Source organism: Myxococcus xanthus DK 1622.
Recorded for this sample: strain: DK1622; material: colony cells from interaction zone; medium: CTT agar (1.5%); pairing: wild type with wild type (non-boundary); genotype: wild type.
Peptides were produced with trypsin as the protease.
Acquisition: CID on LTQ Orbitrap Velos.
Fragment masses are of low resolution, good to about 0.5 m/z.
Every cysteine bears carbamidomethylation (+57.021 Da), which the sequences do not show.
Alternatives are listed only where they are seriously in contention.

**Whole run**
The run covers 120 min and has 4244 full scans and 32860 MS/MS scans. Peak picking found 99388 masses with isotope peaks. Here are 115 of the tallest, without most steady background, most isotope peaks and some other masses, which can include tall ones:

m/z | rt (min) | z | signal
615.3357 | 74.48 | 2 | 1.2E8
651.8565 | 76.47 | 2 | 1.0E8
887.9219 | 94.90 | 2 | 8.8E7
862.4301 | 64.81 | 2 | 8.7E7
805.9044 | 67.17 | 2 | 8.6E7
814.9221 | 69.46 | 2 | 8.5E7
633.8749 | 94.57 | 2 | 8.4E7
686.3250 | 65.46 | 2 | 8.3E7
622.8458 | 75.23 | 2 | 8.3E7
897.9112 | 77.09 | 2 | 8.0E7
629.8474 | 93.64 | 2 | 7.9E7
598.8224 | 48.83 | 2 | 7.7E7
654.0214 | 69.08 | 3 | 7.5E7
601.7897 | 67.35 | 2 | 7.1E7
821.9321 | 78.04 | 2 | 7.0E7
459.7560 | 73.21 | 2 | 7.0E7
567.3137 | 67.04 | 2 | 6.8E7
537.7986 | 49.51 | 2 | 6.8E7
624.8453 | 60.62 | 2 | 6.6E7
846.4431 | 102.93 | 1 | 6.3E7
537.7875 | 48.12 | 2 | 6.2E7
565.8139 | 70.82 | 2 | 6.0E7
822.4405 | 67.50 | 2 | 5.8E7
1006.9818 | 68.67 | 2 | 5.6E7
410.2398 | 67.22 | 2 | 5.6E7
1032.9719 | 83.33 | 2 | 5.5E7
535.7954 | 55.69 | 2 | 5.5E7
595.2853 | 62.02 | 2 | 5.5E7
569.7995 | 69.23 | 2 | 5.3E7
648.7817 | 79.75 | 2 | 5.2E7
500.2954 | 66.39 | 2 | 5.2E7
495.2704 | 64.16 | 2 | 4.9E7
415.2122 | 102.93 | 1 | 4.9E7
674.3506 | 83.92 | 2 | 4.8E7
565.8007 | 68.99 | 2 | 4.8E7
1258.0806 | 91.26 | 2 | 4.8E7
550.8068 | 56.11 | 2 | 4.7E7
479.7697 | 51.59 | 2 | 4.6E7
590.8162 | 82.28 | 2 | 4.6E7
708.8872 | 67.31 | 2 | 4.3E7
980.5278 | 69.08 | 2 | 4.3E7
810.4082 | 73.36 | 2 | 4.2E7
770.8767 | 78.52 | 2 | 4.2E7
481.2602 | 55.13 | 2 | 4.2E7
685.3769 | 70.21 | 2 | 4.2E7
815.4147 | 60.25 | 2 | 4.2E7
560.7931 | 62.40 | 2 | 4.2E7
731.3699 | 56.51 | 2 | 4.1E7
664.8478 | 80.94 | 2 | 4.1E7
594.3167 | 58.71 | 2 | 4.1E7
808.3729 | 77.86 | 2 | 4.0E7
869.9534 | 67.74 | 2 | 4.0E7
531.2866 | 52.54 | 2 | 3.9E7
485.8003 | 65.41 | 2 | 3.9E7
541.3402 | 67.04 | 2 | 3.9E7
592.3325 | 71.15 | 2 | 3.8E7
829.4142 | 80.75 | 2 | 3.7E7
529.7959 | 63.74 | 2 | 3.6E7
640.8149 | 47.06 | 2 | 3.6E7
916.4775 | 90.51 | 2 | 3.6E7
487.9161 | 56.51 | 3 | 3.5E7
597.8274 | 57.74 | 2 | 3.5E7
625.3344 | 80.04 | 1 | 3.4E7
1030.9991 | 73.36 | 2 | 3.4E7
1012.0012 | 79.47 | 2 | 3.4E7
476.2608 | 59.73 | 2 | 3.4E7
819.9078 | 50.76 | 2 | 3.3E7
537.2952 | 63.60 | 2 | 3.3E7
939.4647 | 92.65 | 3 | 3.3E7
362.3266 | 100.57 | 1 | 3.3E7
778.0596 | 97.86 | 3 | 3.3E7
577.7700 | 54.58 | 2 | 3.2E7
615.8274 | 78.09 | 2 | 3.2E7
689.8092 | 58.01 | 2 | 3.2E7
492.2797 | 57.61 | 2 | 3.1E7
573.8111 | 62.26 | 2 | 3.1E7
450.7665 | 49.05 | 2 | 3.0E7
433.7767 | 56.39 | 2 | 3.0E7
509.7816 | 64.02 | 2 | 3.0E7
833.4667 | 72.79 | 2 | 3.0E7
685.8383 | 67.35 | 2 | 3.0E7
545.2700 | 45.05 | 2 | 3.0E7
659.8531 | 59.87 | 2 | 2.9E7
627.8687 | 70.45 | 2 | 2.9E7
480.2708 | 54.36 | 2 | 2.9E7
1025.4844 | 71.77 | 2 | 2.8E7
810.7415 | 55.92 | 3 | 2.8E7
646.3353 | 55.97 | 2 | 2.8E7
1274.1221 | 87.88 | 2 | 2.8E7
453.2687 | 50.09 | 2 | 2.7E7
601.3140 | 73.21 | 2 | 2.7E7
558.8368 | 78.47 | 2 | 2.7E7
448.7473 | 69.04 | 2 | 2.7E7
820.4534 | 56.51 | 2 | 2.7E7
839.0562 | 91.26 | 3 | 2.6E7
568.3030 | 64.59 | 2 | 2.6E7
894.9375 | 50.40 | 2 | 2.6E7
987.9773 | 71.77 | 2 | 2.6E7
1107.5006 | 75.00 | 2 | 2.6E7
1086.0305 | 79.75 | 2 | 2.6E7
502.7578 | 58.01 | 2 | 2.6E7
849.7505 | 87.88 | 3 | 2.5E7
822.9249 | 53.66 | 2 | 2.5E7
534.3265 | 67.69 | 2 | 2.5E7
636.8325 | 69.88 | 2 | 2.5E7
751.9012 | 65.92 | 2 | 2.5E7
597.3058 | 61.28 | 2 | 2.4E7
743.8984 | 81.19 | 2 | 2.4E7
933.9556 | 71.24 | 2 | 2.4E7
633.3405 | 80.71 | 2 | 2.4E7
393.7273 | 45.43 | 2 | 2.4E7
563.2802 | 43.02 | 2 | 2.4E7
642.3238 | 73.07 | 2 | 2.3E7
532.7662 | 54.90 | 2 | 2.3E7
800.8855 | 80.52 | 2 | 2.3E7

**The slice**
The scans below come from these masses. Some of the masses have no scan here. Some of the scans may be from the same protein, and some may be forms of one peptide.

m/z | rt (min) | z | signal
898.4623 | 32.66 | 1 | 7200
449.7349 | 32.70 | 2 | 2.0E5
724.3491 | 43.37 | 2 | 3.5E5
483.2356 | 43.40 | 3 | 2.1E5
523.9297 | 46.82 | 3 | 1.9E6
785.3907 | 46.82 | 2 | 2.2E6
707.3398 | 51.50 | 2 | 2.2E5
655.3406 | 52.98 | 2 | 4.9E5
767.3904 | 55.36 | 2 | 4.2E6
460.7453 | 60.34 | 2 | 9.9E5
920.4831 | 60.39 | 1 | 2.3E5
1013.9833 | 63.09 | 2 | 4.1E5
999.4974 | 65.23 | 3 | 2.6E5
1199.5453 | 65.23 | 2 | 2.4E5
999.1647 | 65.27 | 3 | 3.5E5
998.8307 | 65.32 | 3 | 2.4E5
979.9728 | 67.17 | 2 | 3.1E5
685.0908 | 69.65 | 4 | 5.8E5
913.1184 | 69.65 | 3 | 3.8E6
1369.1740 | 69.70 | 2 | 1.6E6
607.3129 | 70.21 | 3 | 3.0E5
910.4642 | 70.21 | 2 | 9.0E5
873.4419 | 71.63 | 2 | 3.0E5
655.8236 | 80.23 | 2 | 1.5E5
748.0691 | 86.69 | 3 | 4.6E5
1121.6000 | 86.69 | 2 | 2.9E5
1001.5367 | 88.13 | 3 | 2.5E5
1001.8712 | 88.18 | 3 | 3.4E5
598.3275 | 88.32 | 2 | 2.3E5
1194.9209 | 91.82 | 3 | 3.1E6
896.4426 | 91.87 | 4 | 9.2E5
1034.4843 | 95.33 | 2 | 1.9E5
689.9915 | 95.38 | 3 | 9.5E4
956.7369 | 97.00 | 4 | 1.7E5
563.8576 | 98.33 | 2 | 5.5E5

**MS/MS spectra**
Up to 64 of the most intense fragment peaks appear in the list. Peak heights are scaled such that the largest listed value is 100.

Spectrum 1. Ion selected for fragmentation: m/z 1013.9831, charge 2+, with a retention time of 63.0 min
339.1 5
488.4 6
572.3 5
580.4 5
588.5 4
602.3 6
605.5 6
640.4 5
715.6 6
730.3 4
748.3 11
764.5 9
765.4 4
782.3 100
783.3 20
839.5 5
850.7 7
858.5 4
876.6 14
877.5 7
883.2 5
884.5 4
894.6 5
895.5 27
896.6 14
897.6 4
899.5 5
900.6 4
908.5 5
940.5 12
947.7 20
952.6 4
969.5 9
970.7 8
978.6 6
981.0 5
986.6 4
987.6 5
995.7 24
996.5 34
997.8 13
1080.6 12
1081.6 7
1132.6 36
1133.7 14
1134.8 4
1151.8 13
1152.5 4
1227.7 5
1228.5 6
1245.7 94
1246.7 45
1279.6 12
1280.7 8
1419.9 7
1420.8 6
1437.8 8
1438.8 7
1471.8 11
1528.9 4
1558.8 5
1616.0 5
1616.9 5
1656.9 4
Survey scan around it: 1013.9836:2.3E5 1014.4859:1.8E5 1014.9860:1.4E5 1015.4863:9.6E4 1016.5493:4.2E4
Rank 1: IKEVYDGAAGQLPEGSTYE, probability 0.99
Peak identities:
605.5,a5+
730.3,b6-H2O+
748.3,b6+
764.5,y7-H2O+
765.4,y7-H2O+ isotope
782.3,y7+
783.3,y7+ isotope
858.5,b8-H2O+
876.6,b8+
895.5,y8+
896.6,y8+ isotope
940.5,b18++
947.7,b9+
986.6,b10-H2O+
987.6,b10-NH3+
1080.6,y10+
1081.6,y10+ isotope
1132.6,b11+
1133.7,b11+ isotope
1151.8,y11+
1227.7,b12-H2O+
1245.7,b12+
1246.7,b12+ isotope
1279.6,y13+
1280.7,y13+ isotope
1471.8,b14+
1528.9,b15+
1616.0,b16+
1616.9,b16+ isotope
1656.9,y16+

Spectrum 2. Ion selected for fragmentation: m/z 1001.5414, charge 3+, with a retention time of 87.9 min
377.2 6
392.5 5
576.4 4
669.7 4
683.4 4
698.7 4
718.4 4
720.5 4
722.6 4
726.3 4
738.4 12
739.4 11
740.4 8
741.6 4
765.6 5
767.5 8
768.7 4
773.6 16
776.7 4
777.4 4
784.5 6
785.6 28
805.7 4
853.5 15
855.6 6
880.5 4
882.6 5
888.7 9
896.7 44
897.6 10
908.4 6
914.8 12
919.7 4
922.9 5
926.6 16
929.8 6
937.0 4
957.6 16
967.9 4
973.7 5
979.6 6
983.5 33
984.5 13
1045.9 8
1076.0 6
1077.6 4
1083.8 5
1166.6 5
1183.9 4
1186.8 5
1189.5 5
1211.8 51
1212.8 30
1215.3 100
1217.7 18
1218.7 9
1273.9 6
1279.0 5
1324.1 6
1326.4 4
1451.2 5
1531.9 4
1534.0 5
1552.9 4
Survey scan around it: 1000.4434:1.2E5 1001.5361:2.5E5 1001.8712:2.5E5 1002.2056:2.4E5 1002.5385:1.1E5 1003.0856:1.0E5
Rank 1: FLGEKPIEIRPVAPEDPFNPEAKAPIK, probability 0.65; else FLGEKPIEIRPVAPEDPFNPEAQAPIK, probability 0.15
The fragments do not clearly separate these candidates.
Peak identities for the leading candidate:
726.3,b13++
738.4,y7-H2O+
767.5,b7-H2O+
768.7,b7-H2O+ isotope
785.6,b7+
853.5,y8+
896.7,b16++
914.8,b8+
1183.9,b10+
1211.8,y11+
1212.8,y11+ isotope
1279.0,y23++
1552.9,y14+

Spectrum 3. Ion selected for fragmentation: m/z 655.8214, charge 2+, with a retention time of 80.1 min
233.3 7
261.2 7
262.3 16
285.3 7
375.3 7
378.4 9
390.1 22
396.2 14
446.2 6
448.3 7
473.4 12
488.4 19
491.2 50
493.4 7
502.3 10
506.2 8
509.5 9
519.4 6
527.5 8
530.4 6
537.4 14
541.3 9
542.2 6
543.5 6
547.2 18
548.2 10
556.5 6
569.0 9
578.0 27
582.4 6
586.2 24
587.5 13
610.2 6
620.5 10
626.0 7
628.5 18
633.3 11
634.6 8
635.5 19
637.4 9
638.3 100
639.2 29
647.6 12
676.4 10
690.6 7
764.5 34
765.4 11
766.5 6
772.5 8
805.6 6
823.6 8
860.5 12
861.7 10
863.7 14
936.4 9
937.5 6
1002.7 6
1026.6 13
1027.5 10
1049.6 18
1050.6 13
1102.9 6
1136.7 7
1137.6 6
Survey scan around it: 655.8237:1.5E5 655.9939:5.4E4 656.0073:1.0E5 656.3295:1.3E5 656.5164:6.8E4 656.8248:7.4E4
Rank 1: GVQYVEEMLSR, probability 0.99
Peak identities:
262.3,y2+
285.3,b3+
375.3,y3+
448.3,b4+
488.4,y4-H2O+
519.4,a5+
530.4,b5-NH3+
578.0,y9++
635.5,y5+
676.4,b6+
764.5,y6+
765.4,y6+ isotope
805.6,b7+
863.7,y7+
936.4,b8+
937.5,b8+ isotope
1026.6,y8+
1027.5,y8+ isotope
1049.6,b9+
1050.6,b9+ isotope

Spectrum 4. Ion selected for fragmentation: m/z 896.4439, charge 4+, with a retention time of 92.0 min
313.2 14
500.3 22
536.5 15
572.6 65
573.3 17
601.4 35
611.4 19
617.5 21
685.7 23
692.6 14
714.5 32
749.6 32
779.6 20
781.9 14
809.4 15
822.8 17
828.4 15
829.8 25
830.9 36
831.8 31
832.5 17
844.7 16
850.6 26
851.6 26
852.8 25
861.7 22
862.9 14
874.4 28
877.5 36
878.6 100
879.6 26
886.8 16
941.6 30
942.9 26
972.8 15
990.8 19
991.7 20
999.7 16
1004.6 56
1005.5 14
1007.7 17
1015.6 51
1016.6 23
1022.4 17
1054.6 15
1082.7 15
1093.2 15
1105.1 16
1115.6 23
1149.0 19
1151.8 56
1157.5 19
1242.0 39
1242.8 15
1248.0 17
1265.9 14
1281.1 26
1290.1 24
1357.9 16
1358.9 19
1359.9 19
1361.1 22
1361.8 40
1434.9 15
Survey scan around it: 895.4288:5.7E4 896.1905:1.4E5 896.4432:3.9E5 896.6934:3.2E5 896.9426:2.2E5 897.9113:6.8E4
Rank 1: EVYDGAAGQLPEGSTYEQMKPQ[Deamidated]IVEFLTQQPK, probability 0.50; else EVYDGAAGQLPEGSTYEQ[Deamidated]MKPQIVEFLTQQPK, probability 0.25; else EVYDGAAGQLPEGSTYEQMKPQIVEFLTQQPK selected as M+1, probability 0.05
Peak identities for the leading candidate:
500.3,y4+
601.4,y5+
714.5,y6+
828.4,y21+++
861.7,y7+
862.9,y7+ isotope
874.4,b9-NH3+
990.8,y8+
1004.6,b10+
1005.5,b10+ isotope
1054.6,y17++
1105.1,y18++
1149.0,y19++
1242.0,y21++
1248.0,b23++
1361.8,b25++

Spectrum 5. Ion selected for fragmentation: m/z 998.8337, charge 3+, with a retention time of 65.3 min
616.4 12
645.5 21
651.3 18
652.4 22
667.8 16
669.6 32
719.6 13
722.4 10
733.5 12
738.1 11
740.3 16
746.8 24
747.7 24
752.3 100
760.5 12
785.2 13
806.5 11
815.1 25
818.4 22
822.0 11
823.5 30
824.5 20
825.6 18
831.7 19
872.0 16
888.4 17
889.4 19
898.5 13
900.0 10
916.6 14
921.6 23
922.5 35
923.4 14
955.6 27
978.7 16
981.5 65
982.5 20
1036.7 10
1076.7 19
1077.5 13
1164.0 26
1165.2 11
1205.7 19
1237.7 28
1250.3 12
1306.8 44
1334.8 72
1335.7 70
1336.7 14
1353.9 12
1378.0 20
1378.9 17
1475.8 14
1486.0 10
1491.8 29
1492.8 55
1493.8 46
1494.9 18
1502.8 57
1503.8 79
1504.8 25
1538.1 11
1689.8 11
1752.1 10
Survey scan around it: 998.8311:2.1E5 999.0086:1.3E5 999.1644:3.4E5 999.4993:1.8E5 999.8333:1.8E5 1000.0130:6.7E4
Rank 1: EKAPATAPAAQQAAGEPAPDTVVATFGDGQK, probability 0.90
Peak identities:
651.3,y6+
652.4,b7-NH3+
669.6,b7+
738.1,b16-H2O++
746.8,b16++
752.3,y7+ or y15++
806.5,y8-NH3+
822.0,b18-H2O++
823.5,y8+
824.5,y8+ isotope
922.5,y9+
923.4,y9+ isotope
978.7,b21-H2O++
1036.7,b11+
1237.7,y12+
1306.8,b14+
1334.8,y13+
1335.7,y13+ isotope
1492.8,b16+
1493.8,b16+ isotope
1502.8,y15+

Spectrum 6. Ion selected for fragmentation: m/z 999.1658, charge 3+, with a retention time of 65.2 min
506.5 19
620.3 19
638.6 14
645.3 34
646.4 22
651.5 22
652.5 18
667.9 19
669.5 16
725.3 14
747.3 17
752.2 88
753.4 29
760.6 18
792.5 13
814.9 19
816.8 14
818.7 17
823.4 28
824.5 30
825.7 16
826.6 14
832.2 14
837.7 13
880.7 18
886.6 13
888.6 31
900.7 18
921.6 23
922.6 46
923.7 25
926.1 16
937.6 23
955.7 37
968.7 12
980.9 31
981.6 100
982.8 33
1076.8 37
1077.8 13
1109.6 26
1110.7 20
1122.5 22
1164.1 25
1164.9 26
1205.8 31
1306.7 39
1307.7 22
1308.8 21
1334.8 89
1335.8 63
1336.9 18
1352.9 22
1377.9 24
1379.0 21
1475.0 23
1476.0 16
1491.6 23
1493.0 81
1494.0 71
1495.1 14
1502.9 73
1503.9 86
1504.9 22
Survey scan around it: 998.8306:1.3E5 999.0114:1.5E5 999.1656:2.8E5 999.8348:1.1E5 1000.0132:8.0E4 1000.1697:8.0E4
Rank 1: EKAPATAPAAQQAAGEPAPDTVVATFGDGQK selected as M+1, probability 0.60; else EKAPATAPAAQQ[Deamidated]AAGEPAPDTVVATFGDGQK, probability 0.15; else EKAPATAPAAQ[Deamidated]QAAGEPAPDTVVATFGDGQK, probability 0.10
Peak identities for the leading candidate:
651.5,y6+
667.9,y13++
669.5,b7+
747.3,b16++
752.2,y15++ or y7+
816.8,y16++
823.4,y8+
837.7,b9+
880.7,y18++ or a10+
922.6,y9+
923.7,y9+ isotope
1122.5,y11+ or b24++
1306.7,b14+
1307.7,b14+ isotope
1334.8,y13+
1335.8,y13+ isotope
1493.0,b16+
1494.0,b16+ isotope
1502.9,y15+

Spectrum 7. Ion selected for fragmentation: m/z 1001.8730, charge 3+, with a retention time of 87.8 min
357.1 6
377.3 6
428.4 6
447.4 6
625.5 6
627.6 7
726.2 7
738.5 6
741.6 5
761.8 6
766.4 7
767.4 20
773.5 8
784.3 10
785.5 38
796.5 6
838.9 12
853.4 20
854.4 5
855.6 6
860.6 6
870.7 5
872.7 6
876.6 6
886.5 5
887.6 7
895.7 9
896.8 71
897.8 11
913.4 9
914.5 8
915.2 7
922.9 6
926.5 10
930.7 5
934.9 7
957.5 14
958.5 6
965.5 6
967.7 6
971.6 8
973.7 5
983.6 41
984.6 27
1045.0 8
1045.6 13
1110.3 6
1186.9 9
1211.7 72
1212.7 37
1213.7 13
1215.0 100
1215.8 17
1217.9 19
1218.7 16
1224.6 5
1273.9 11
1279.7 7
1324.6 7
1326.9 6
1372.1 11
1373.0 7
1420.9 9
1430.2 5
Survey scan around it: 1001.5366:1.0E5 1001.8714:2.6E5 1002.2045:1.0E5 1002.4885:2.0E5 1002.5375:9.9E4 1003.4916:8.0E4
Rank 1: FLGEKPIEIRPVAPEDPFNPEAQAPIK selected as M+1, probability 0.50; else FLGEKPIEIRPVAPEDPFN[Deamidated]PEAQAPIK, probability 0.25
Peak identities for the leading candidate:
357.1,y3+
428.4,y4+
447.4,b4+
726.2,b13++
738.5,y7-H2O+
767.4,b7-H2O+
785.5,b7+
838.9,b15++
896.8,b16++
967.7,y9+
1045.0,y19++
1211.7,y11+
1212.7,y11+ isotope
1215.0,y22++
1372.1,y25++ or b25++

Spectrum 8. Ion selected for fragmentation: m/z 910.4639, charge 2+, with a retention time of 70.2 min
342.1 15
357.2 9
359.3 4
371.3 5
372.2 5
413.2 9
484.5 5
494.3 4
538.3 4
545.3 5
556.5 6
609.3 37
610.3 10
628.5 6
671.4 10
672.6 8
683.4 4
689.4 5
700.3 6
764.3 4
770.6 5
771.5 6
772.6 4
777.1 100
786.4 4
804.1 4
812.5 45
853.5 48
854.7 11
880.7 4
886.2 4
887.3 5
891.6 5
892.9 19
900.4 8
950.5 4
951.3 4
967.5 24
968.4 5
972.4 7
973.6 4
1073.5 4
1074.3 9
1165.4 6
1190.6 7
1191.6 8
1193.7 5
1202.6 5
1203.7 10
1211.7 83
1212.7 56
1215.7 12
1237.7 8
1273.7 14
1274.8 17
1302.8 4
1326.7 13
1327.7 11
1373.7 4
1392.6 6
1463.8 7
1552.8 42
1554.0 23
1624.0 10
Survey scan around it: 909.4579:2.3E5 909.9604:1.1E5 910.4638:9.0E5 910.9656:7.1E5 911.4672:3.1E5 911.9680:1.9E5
Rank 1: PVAPEDPFNPEAQAPIK, probability 0.99
Peak identities:
357.2,y3+
484.5,y9++
494.3,b5+
538.3,y5-H2O+
556.5,y5+
609.3,b6+
610.3,b6+ isotope
777.1,y14++
812.5,y15++
853.5,y8+
854.7,y8+ isotope
967.5,y9+ or b9+
1211.7,y11+
1212.7,y11+ isotope
1326.7,y12+
1327.7,y12+ isotope
1392.6,b13+
1463.8,b14+
1552.8,y14+
1554.0,y14+ isotope
1624.0,y15+

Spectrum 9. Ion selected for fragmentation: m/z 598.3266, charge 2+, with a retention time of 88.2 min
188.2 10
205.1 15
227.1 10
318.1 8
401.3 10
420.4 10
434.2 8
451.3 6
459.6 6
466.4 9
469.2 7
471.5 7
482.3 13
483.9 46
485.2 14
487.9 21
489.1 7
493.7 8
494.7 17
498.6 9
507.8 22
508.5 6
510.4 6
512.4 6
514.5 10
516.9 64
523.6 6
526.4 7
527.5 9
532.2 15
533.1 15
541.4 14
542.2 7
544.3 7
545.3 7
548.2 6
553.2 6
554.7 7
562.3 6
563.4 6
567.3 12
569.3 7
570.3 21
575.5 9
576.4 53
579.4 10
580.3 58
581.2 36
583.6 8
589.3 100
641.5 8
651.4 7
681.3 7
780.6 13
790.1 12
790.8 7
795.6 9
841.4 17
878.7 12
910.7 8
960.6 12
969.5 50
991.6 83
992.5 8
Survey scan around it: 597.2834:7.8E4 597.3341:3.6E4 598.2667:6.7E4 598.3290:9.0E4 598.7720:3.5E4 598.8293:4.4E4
Rank 1: ILGASLDHALW, probability 0.99
Peak identities:
205.1,y1+
227.1,b2+
318.1,y2+
485.2,y9++
526.4,y4+
589.3,prec-H2O++
841.4,y7+
969.5,y9+
991.6,b10+
992.5,b10+ isotope

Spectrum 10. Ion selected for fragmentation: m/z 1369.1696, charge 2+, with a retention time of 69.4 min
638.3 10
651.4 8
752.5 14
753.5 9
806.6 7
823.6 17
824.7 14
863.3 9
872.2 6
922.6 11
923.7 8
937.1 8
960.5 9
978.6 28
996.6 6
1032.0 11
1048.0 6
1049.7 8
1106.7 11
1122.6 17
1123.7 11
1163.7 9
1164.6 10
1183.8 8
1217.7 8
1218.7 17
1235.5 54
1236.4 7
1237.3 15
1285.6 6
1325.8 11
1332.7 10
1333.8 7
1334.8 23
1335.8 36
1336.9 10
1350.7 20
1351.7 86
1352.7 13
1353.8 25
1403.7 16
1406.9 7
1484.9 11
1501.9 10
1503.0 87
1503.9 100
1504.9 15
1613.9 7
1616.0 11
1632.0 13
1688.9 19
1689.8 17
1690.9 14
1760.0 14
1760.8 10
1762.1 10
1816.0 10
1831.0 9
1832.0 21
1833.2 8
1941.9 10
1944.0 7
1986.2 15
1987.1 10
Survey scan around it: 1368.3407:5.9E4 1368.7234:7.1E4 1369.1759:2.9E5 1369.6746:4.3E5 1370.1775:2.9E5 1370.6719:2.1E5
Against scan 5, this peptide measures about 257.15 Da lighter. Recurring here: that scan's y8+, y9+, y13+ and y15+. Moved by the same mass: scan 5's b14+ to 1049.7 (b12+ here), b16+ to 1235.5 (b14+ here).
Rank 1: APATAPAAQQAAGEPAPDTVVATFGDGQK, probability 0.99
Peak identities:
752.5,y7+
753.5,y7+ isotope
806.6,y8-NH3+
823.6,y8+
922.6,y9+
960.5,b11-H2O+
978.6,b11+
1049.7,b12+
1106.7,b13+
1122.6,y11+
1123.7,y11+ isotope
1163.7,y24++
1217.7,b14-H2O+
1218.7,b14-NH3+
1235.5,b14+
1236.4,b14+ isotope
1332.7,b15+
1334.8,y13+
1403.7,b16+
1484.9,y15-H2O+
1503.0,y15+
1503.9,y15+ isotope
1613.9,y16-H2O+
1616.0,b18+
1632.0,y16+
1688.9,y17+
1689.8,y17+ isotope
1760.0,y18+
1760.8,y18+ isotope
1816.0,b20+
1831.0,y19+
1986.2,b22+
1987.1,b22+ isotope

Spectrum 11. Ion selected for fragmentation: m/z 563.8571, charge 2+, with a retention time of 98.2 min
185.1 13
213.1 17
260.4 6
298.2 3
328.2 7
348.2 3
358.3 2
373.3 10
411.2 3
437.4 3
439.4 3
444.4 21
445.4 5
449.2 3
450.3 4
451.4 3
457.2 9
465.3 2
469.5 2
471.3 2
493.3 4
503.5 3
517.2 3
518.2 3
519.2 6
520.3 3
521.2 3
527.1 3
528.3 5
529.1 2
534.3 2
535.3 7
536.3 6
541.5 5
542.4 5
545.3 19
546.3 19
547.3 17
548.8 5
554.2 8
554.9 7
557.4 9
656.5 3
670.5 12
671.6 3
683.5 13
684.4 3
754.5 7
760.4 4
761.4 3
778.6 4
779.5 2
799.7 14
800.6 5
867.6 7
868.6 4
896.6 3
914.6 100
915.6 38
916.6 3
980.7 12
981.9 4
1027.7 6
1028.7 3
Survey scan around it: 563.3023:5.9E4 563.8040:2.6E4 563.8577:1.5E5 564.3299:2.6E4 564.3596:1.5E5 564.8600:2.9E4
Rank 1: VLDELLALLK, probability 0.99
Peak identities:
185.1,a2+
213.1,b2+
260.4,y2+
328.2,b3+
373.3,y3+
444.4,y4+
445.4,y4+ isotope
457.2,b4+
557.4,y5+
670.5,y6+
671.6,y6+ isotope
683.5,b6+
684.4,b6+ isotope
754.5,b7+
799.7,y7+
800.6,y7+ isotope
867.6,b8+
868.6,b8+ isotope
896.6,y8-H2O+
914.6,y8+
915.6,y8+ isotope
980.7,b9+
981.9,b9+ isotope
1027.7,y9+
1028.7,y9+ isotope

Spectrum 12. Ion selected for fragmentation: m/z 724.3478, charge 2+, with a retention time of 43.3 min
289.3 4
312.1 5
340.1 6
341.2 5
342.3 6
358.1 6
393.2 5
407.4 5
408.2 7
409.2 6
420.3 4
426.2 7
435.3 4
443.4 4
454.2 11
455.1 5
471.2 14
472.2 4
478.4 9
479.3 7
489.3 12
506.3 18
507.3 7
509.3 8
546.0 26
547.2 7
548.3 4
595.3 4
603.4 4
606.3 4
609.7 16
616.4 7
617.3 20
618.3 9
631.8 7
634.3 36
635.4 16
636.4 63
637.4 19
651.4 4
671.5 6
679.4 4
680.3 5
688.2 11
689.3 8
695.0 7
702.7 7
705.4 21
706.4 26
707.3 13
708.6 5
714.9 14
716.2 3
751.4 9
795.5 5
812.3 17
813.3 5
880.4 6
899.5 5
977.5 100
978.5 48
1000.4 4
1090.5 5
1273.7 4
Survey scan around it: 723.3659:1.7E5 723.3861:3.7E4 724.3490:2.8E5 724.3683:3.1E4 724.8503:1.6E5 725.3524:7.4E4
Rank 1: ANGDLPEDPQVHR, probability 0.99
Peak identities:
312.1,y2+
340.1,b4-H2O+
358.1,b4+
393.2,y3-H2O+
454.2,b5-NH3+
471.2,b5+
472.2,b5+ isotope
489.3,y8++
546.0,y9++
603.4,y10++
631.8,y11++
636.4,y5+
637.4,y5+ isotope
679.4,b7-H2O+
680.3,b7-NH3+
751.4,y6+
812.3,b8+
813.3,b8+ isotope
880.4,y7+
977.5,y8+
978.5,y8+ isotope
1090.5,y9+
1273.7,b12+

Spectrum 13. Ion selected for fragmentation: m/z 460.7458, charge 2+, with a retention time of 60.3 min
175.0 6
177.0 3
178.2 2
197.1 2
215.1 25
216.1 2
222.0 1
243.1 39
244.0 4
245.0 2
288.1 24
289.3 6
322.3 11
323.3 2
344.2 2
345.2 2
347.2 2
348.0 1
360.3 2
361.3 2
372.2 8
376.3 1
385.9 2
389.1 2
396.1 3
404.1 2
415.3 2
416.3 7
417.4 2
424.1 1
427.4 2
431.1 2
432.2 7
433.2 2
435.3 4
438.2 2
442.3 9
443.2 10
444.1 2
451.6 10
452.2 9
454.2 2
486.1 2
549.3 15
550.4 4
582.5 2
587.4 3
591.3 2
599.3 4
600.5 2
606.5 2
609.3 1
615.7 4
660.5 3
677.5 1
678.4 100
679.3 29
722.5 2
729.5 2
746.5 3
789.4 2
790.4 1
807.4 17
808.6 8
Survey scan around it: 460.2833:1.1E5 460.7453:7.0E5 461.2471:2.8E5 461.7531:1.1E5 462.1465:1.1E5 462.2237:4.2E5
Rank 1: IEENLFR, probability 0.99
Peak identities:
175.0,y1+
215.1,a2+
243.1,b2+
322.3,y2+
372.2,b3+
435.3,y3+
451.6,prec-H2O++
486.1,b4+
549.3,y4+
550.4,y4+ isotope
599.3,b5+
678.4,y5+
679.3,y5+ isotope
746.5,b6+
807.4,y6+
808.6,y6+ isotope

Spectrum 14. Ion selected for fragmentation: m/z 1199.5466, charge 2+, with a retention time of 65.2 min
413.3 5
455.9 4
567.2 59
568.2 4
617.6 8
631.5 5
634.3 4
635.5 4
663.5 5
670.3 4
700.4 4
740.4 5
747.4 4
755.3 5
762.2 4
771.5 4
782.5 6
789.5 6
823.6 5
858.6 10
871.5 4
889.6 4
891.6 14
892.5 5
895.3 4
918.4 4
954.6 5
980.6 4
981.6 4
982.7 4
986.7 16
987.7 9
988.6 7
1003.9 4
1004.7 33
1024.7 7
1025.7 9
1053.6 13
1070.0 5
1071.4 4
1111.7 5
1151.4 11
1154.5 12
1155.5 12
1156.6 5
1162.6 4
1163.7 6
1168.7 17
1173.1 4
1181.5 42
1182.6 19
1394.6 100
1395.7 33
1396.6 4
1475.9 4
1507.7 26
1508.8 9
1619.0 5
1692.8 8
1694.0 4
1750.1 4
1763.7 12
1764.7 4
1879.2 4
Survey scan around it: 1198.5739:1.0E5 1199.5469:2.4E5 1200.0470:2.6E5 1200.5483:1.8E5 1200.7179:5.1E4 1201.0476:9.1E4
Rank 1: EVYDGAAGQLPEGSTYEQMKPQ, probability 0.90
Peak identities:
631.5,y5+
635.5,b6+
891.6,b9+
892.5,b9+ isotope
986.7,b10-H2O+
987.7,b10-H2O+ isotope
1004.7,b10+
1024.7,y8+
1111.7,y9+
1168.7,y10+
1394.6,y12+
1395.7,y12+ isotope
1475.9,b15+
1507.7,y13+
1508.8,y13+ isotope
1692.8,y15+
1694.0,y15+ isotope
1750.1,b17-H2O+
1763.7,y16+
1764.7,y16+ isotope

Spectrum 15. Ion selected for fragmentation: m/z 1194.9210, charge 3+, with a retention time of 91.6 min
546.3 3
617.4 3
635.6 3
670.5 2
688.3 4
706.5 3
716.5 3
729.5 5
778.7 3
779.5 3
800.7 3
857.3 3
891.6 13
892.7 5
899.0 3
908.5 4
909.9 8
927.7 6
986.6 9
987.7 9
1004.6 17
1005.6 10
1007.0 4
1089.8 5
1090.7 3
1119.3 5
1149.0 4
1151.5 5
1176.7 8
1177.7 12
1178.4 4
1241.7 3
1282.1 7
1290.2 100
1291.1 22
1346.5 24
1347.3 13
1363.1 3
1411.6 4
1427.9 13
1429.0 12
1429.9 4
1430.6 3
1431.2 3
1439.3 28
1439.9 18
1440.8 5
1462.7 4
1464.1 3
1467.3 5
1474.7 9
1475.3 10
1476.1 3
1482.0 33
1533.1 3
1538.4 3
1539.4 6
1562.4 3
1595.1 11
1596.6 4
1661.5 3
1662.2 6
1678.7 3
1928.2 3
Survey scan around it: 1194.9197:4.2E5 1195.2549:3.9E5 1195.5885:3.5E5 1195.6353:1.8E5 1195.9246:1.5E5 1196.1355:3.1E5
Rank 1: EVYDGAAGQLPEGSTYEQMKPQIVEFLTQ[Deamidated]QPK, probability 0.25; else EVYDGAAGQLPEGSTYEQMKPQIVEFLTQQ[Deamidated]PK, probability 0.25; else EVYDGAAGQLPEGSTYEQMKPQ[Deamidated]IVEFLTQQPK, probability 0.20; else EVYDGAAGQLPEGSTYEQ[Deamidated]MKPQIVEFLTQQPK, probability 0.10
The peaks do not settle the modification site.
Peak identities for the leading candidate:
617.4,b6-H2O+
635.6,b6+
706.5,b7+
891.6,b9+
892.7,b9+ isotope
986.6,b10-H2O+
1004.6,b10+
1005.6,b10+ isotope
1149.0,y19++
1241.7,y21++
1290.2,y22++
1439.3,y25++
1474.7,y26++
1482.0,b27-H2O++
1596.6,y29++
1661.5,b30-H2O++

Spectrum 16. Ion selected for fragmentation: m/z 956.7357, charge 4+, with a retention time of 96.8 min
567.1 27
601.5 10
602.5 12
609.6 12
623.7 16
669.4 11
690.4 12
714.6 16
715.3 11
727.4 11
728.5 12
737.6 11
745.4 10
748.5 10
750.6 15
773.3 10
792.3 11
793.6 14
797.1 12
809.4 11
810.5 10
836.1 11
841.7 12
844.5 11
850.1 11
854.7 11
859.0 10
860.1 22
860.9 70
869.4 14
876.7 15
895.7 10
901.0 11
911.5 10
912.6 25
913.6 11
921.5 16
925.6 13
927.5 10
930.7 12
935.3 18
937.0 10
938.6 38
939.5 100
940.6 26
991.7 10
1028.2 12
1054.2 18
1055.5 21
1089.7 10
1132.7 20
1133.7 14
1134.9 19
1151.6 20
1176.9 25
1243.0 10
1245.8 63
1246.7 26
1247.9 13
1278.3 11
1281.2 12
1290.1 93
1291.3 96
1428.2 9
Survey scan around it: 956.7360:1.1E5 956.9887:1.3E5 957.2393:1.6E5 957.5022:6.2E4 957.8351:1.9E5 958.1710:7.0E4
Rank 1: IKEVYDGAAGQLPEGSTYEQMKPQIVEFLTQQPK selected as M+1, probability 0.30; else IKEVYDGAAGQLPEGSTYEQ[Deamidated]MKPQIVEFLTQQPK, probability 0.15; else IKEVYDGAAGQLPEGSTYEQMKPQIVEFLTQ[Deamidated]QPK, probability 0.15; else IKEVYDGAAGQLPEGSTYEQMKPQIVEFLTQQ[Deamidated]PK, probability 0.15
Peak identities for the leading candidate:
567.1,b11++
601.5,y5+
623.7,b12++
714.6,y6+
748.5,b6+
859.0,b17++
876.7,b8+
1054.2,y17++
1089.7,y9+
1132.7,b11+
1133.7,b11+ isotope
1134.9,b21++
1176.9,y20++
1245.8,b12+
1246.7,b12+ isotope
1290.1,y22++

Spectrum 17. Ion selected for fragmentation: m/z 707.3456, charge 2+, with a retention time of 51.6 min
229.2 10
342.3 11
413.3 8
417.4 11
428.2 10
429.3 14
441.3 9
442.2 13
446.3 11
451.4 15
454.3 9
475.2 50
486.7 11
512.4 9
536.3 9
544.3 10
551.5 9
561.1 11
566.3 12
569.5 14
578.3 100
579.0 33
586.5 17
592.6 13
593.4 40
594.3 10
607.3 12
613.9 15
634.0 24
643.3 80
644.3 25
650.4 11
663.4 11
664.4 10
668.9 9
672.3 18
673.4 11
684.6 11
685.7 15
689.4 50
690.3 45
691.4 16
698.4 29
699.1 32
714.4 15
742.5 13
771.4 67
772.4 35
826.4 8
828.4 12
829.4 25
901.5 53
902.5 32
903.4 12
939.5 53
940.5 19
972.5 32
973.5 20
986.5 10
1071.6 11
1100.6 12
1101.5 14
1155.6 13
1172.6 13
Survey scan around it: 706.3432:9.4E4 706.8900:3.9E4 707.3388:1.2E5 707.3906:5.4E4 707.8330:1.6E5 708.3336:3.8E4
Rank 1: AEIDDKVPAPTEE, probability 0.99
Peak identities:
429.3,b4+
475.2,y4+
544.3,b5+
569.5,b11++
607.3,y11++
634.0,b12++
643.3,y6+
644.3,y6+ isotope
672.3,b6+
698.4,prec-H2O++
742.5,y7+
771.4,b7+
772.4,b7+ isotope
939.5,b9+
940.5,b9+ isotope
1100.6,y10+

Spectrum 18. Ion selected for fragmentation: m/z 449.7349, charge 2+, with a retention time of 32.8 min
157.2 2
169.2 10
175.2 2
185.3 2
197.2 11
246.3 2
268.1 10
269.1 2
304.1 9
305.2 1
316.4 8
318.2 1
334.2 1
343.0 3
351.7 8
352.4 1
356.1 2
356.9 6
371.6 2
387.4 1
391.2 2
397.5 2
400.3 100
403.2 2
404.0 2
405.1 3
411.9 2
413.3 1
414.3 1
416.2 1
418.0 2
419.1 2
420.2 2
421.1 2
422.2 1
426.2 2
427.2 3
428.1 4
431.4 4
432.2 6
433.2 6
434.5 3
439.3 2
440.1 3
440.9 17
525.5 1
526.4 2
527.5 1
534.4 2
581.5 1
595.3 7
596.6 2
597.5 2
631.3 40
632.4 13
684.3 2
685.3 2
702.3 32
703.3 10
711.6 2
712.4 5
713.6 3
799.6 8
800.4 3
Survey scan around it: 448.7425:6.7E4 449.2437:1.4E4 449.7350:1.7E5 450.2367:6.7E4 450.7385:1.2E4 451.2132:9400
Rank 1: VPAPTEER, probability 0.99
Peak identities:
169.2,a2+
197.2,b2+
268.1,b3+
304.1,y2+
316.4,y5++
351.7,y6++
400.3,y7++
433.2,y3+
440.9,prec-H2O++
595.3,b6+
631.3,y5+
632.4,y5+ isotope
684.3,y6-H2O+
702.3,y6+
703.3,y6+ isotope

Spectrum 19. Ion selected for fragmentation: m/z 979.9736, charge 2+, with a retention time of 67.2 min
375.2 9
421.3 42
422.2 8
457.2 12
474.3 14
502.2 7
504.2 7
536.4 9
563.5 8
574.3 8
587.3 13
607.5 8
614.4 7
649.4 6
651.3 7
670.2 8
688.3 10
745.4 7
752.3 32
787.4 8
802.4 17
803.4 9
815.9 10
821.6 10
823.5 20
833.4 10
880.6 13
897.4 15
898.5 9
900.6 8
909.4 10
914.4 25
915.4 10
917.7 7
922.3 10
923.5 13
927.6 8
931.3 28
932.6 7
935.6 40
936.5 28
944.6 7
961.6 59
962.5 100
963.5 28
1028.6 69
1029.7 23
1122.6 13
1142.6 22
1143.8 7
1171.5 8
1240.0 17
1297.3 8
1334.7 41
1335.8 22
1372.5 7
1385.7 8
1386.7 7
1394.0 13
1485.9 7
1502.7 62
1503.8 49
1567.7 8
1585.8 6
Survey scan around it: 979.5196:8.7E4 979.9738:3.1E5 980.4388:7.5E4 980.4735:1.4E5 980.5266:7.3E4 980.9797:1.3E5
Against scan 10, the neutral mass is about 778.39 Da lighter. Shared peaks include that scan's y7+, y8+, y9+, y11+, y13+ and y15+. Shifted by that mass: that scan's b14+ to 457.2 (b5+ here).
Rank 1: QAAGEPAPDTVVATFGDGQK, probability 0.99
Peak identities:
457.2,b5+
502.2,y10-H2O++
504.2,y5+
536.4,b6-H2O+
651.3,y6+
752.3,y7+
823.5,y8+
880.6,y18++
922.3,y9+
1122.6,y11+
1334.7,y13+
1335.8,y13+ isotope
1502.7,y15+
1503.8,y15+ isotope

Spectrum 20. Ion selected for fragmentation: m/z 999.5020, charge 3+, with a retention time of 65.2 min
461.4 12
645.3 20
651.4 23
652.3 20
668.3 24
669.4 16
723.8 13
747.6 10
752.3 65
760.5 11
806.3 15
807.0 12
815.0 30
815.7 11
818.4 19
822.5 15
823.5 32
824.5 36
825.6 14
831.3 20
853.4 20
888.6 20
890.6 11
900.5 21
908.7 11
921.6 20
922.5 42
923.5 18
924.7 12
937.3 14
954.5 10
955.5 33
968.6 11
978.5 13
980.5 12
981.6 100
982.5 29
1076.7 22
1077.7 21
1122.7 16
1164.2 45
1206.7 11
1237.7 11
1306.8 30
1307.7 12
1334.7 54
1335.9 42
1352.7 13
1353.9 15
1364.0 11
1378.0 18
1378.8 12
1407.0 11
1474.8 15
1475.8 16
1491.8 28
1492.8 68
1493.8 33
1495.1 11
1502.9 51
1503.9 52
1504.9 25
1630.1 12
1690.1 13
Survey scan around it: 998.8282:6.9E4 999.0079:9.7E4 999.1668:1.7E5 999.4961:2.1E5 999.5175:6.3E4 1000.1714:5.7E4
Rank 1: EKAPATAPAAQQAAGEPAPDTVVATFGDGQK selected as M+2, probability 0.60; else EKAPATAPAAQQ[Deamidated]AAGEPAPDTVVATFGDGQK selected as M+1, probability 0.20; else EKAPATAPAAQ[Deamidated]QAAGEPAPDTVVATFGDGQK selected as M+1, probability 0.05
A deamidated peptide is hard to tell from a heavier isotope of the unmodified one.
Peak identities for the leading candidate:
651.4,y6+
752.3,y7+ or y15++
823.5,y8+
908.7,b10+
922.5,y9+
923.5,y9+ isotope
937.3,b20++
1122.7,y11+
1237.7,y12+
1306.8,b14+
1307.7,b14+ isotope
1334.7,y13+
1475.8,b16-NH3+
1492.8,b16+
1493.8,b16+ isotope
1502.9,y15+
1503.9,y15+ isotope

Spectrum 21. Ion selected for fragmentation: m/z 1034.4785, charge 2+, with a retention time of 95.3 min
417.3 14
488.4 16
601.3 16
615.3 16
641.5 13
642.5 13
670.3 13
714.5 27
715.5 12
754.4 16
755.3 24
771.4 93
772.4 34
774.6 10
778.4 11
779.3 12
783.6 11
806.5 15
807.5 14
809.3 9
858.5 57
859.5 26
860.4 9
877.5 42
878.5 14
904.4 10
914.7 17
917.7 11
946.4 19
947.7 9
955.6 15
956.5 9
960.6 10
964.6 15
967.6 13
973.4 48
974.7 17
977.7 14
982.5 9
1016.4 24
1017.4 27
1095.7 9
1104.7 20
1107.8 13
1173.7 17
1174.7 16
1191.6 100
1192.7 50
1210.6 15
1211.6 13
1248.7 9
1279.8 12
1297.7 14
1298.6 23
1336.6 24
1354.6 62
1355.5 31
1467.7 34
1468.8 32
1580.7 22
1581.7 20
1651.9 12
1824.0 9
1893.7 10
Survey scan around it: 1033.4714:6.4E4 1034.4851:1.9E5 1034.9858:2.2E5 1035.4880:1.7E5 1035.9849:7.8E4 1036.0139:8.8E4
Rank 1: VSDWLLYSMDSPWAGNAR, probability 0.99
Peak identities:
417.3,y4+
488.4,y5+ or b4+
601.3,b5+
714.5,b6+
715.5,b6+ isotope
754.4,y7-NH3+
771.4,y7+
772.4,y7+ isotope
858.5,y8+
877.5,b7+
878.5,b7+ isotope
946.4,b8-H2O+
964.6,b8+
973.4,y9+
1095.7,b9+
1191.6,y11+
1192.7,y11+ isotope
1210.6,b10+
1211.6,b10+ isotope
1297.7,b11+
1336.6,y12-H2O+
1354.6,y12+
1355.5,y12+ isotope
1467.7,y13+
1468.8,y13+ isotope
1580.7,b13+ or y14+
1651.9,b14+
1893.7,b17+

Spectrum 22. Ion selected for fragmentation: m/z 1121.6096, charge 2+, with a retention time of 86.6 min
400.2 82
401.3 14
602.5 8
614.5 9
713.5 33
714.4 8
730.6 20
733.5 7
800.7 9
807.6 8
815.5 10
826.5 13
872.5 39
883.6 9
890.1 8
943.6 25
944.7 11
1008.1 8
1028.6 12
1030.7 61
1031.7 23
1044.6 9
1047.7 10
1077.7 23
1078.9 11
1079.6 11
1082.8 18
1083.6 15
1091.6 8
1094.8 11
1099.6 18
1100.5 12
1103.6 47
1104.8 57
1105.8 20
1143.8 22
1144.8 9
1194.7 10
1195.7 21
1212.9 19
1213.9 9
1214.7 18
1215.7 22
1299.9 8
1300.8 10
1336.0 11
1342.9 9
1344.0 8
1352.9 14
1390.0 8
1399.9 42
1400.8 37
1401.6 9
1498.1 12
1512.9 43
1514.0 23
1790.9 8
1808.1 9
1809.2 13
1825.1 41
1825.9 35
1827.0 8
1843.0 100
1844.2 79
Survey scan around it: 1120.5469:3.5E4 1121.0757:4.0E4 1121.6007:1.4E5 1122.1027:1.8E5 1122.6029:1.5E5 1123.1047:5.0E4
Rank 1: QLFGGQVLGQALSAGSQTVPAGR, probability 0.90
Peak identities:
400.2,y4+
401.3,y4+ isotope
614.5,b6-NH3+
713.5,b7-NH3+
714.4,b7-NH3+ isotope
730.6,b7+
815.5,y8+
826.5,b8-NH3+
872.5,y9+
883.6,b9-NH3+
890.1,y19-H2O++
943.6,y10+
944.7,y10+ isotope
1028.6,b10+
1030.7,y11+
1031.7,y11+ isotope
1099.6,b11+
1100.5,b11+ isotope
1143.8,y12+
1144.8,y12+ isotope
1194.7,b12-H2O+
1195.7,b12-NH3+
1212.9,b12+
1213.9,b12+ isotope
1214.7,y13+
1299.9,b13+
1342.9,y14+
1344.0,y14+ isotope
1352.9,b14-H2O+
1399.9,y15+
1400.8,y15+ isotope
1512.9,y16+
1514.0,y16+ isotope
1825.1,b19-H2O+
1825.9,b19-H2O+ isotope
1843.0,b19+
1844.2,b19+ isotope

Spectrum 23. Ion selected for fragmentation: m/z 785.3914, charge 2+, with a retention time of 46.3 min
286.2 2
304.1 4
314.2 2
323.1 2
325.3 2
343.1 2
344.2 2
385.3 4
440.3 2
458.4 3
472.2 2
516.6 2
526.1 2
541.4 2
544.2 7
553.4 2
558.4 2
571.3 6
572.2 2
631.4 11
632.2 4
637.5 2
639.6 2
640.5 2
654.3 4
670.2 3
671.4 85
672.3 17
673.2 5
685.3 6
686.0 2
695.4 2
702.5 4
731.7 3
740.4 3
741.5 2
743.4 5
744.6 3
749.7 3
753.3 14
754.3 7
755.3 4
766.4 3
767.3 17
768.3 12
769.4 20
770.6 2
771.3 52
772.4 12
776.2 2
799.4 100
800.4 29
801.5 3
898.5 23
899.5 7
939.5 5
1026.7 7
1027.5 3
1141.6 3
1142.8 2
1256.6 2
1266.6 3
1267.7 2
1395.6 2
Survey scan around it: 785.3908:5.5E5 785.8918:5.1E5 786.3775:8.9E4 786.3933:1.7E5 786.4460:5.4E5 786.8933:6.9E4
Compared with scan 17, this peptide measures about 156.09 Da heavier. The peaks in common include that scan's b5+, b6+, b7+ and b9+. Shifted by that mass: scan 17's y4+ to 631.4 (y5+ here), y6+ to 799.4 (y7+ here), y7+ to 898.5 (y8+ here).
Rank 1: AEIDDKVPAPTEER, probability 0.99
Peak identities:
304.1,y2+
314.2,b3+
544.2,b5+
571.3,y10++
631.4,y5+
632.2,y5+ isotope
654.3,b6-H2O+
672.3,b6+
673.2,b6+ isotope
743.4,a7+
753.3,b7-H2O+
771.3,b7+
772.4,b7+ isotope
799.4,y7+
800.4,y7+ isotope
898.5,y8+
899.5,y8+ isotope
939.5,b9+
1026.7,y9+
1027.5,y9+ isotope
1141.6,y10+
1266.6,b12+
1267.7,b12+ isotope
1395.6,b13+

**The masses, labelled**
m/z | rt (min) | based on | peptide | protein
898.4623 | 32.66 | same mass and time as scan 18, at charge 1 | VPAPTEER | Lipoprotein (Q1D2K1)
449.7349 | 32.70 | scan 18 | VPAPTEER | Lipoprotein (Q1D2K1)
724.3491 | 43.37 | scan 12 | ANGDLPEDPQVHR | tesB
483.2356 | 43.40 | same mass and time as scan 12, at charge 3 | ANGDLPEDPQVHR | tesB
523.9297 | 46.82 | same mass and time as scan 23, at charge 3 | AEIDDKVPAPTEER | Lipoprotein (Q1D2K1)
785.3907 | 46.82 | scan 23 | AEIDDKVPAPTEER | Lipoprotein (Q1D2K1)
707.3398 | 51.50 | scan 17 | AEIDDKVPAPTEE | Lipoprotein (Q1D2K1)
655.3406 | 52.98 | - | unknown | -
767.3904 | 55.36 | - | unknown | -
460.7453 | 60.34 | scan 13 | IEENLFR | tesB
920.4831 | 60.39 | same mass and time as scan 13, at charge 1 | IEENLFR | tesB
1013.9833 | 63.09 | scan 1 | IKEVYDGAAGQLPEGSTYE | Lipoprotein (Q1D2K1)
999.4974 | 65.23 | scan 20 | EKAPATAPAAQQAAGEPAPDTVVATFGDGQK selected as M+2 (uncertain) | Lipoprotein (Q1D2K1)
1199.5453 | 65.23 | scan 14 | EVYDGAAGQLPEGSTYEQMKPQ | Lipoprotein (Q1D2K1)
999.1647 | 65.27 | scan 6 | EKAPATAPAAQQAAGEPAPDTVVATFGDGQK selected as M+1 (modification uncertain) | Lipoprotein (Q1D2K1)
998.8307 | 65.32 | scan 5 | EKAPATAPAAQQAAGEPAPDTVVATFGDGQK | Lipoprotein (Q1D2K1)
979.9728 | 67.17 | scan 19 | QAAGEPAPDTVVATFGDGQK | Lipoprotein (Q1D2K1)
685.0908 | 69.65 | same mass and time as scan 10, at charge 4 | APATAPAAQQAAGEPAPDTVVATFGDGQK | Lipoprotein (Q1D2K1)
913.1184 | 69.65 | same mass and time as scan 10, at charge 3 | APATAPAAQQAAGEPAPDTVVATFGDGQK | Lipoprotein (Q1D2K1)
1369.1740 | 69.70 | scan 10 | APATAPAAQQAAGEPAPDTVVATFGDGQK | Lipoprotein (Q1D2K1)
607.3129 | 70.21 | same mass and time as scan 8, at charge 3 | PVAPEDPFNPEAQAPIK | tesB
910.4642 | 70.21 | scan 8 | PVAPEDPFNPEAQAPIK | tesB
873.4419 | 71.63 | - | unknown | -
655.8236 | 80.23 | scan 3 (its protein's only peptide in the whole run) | GVQYVEEMLSR | Uncharacterized protein (Q1D088) (rests on one peptide)
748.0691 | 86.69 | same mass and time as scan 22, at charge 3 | QLFGGQVLGQALSAGSQTVPAGR | tesB
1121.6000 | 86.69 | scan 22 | QLFGGQVLGQALSAGSQTVPAGR | tesB
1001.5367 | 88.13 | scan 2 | FLGEKPIEIRPVAPEDPFNPEAKAPIK (uncertain) | -
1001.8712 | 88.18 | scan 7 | FLGEKPIEIRPVAPEDPFNPEAQAPIK selected as M+1 (uncertain) | tesB, if the peptide is right
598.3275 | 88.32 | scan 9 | ILGASLDHALW | tesB
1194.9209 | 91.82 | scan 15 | EVYDGAAGQLPEGSTYEQMKPQIVEFLTQ[Deamidated]QPK (site uncertain) | Lipoprotein (Q1D2K1)
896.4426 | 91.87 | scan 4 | EVYDGAAGQLPEGSTYEQMKPQ[Deamidated]IVEFLTQQPK (uncertain) | Lipoprotein (Q1D2K1), if the peptide is right
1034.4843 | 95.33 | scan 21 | VSDWLLYSMDSPWAGNAR | tesB
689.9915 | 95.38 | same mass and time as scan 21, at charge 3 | VSDWLLYSMDSPWAGNAR | tesB
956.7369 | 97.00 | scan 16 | IKEVYDGAAGQLPEGSTYEQMKPQIVEFLTQQPK selected as M+1 (only a guess) | Lipoprotein (Q1D2K1), if the peptide is right
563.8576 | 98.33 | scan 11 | VLDELLALLK | tesB

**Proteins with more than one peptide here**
- Scans 1, 5, 6, 10, 14, 15, 17, 18, 19, 20 and 23: 9 peptides of Lipoprotein (MXAN_4966, Q1D2K1). These scans cover residues 25-55 and 110-157 of its 361 residues. Scans 4 and 16 may belong here too.
- Scans 8, 9, 11, 12, 13, 21 and 22: 7 peptides of Acyl-CoA thioesterase 2 (tesB, Q1D5R3). These scans cover residues 4-13, 17-23, 33-55, 162-178, 184-196, 224-234 and 241-258 of its 289 residues. Scan 7 may belong here too.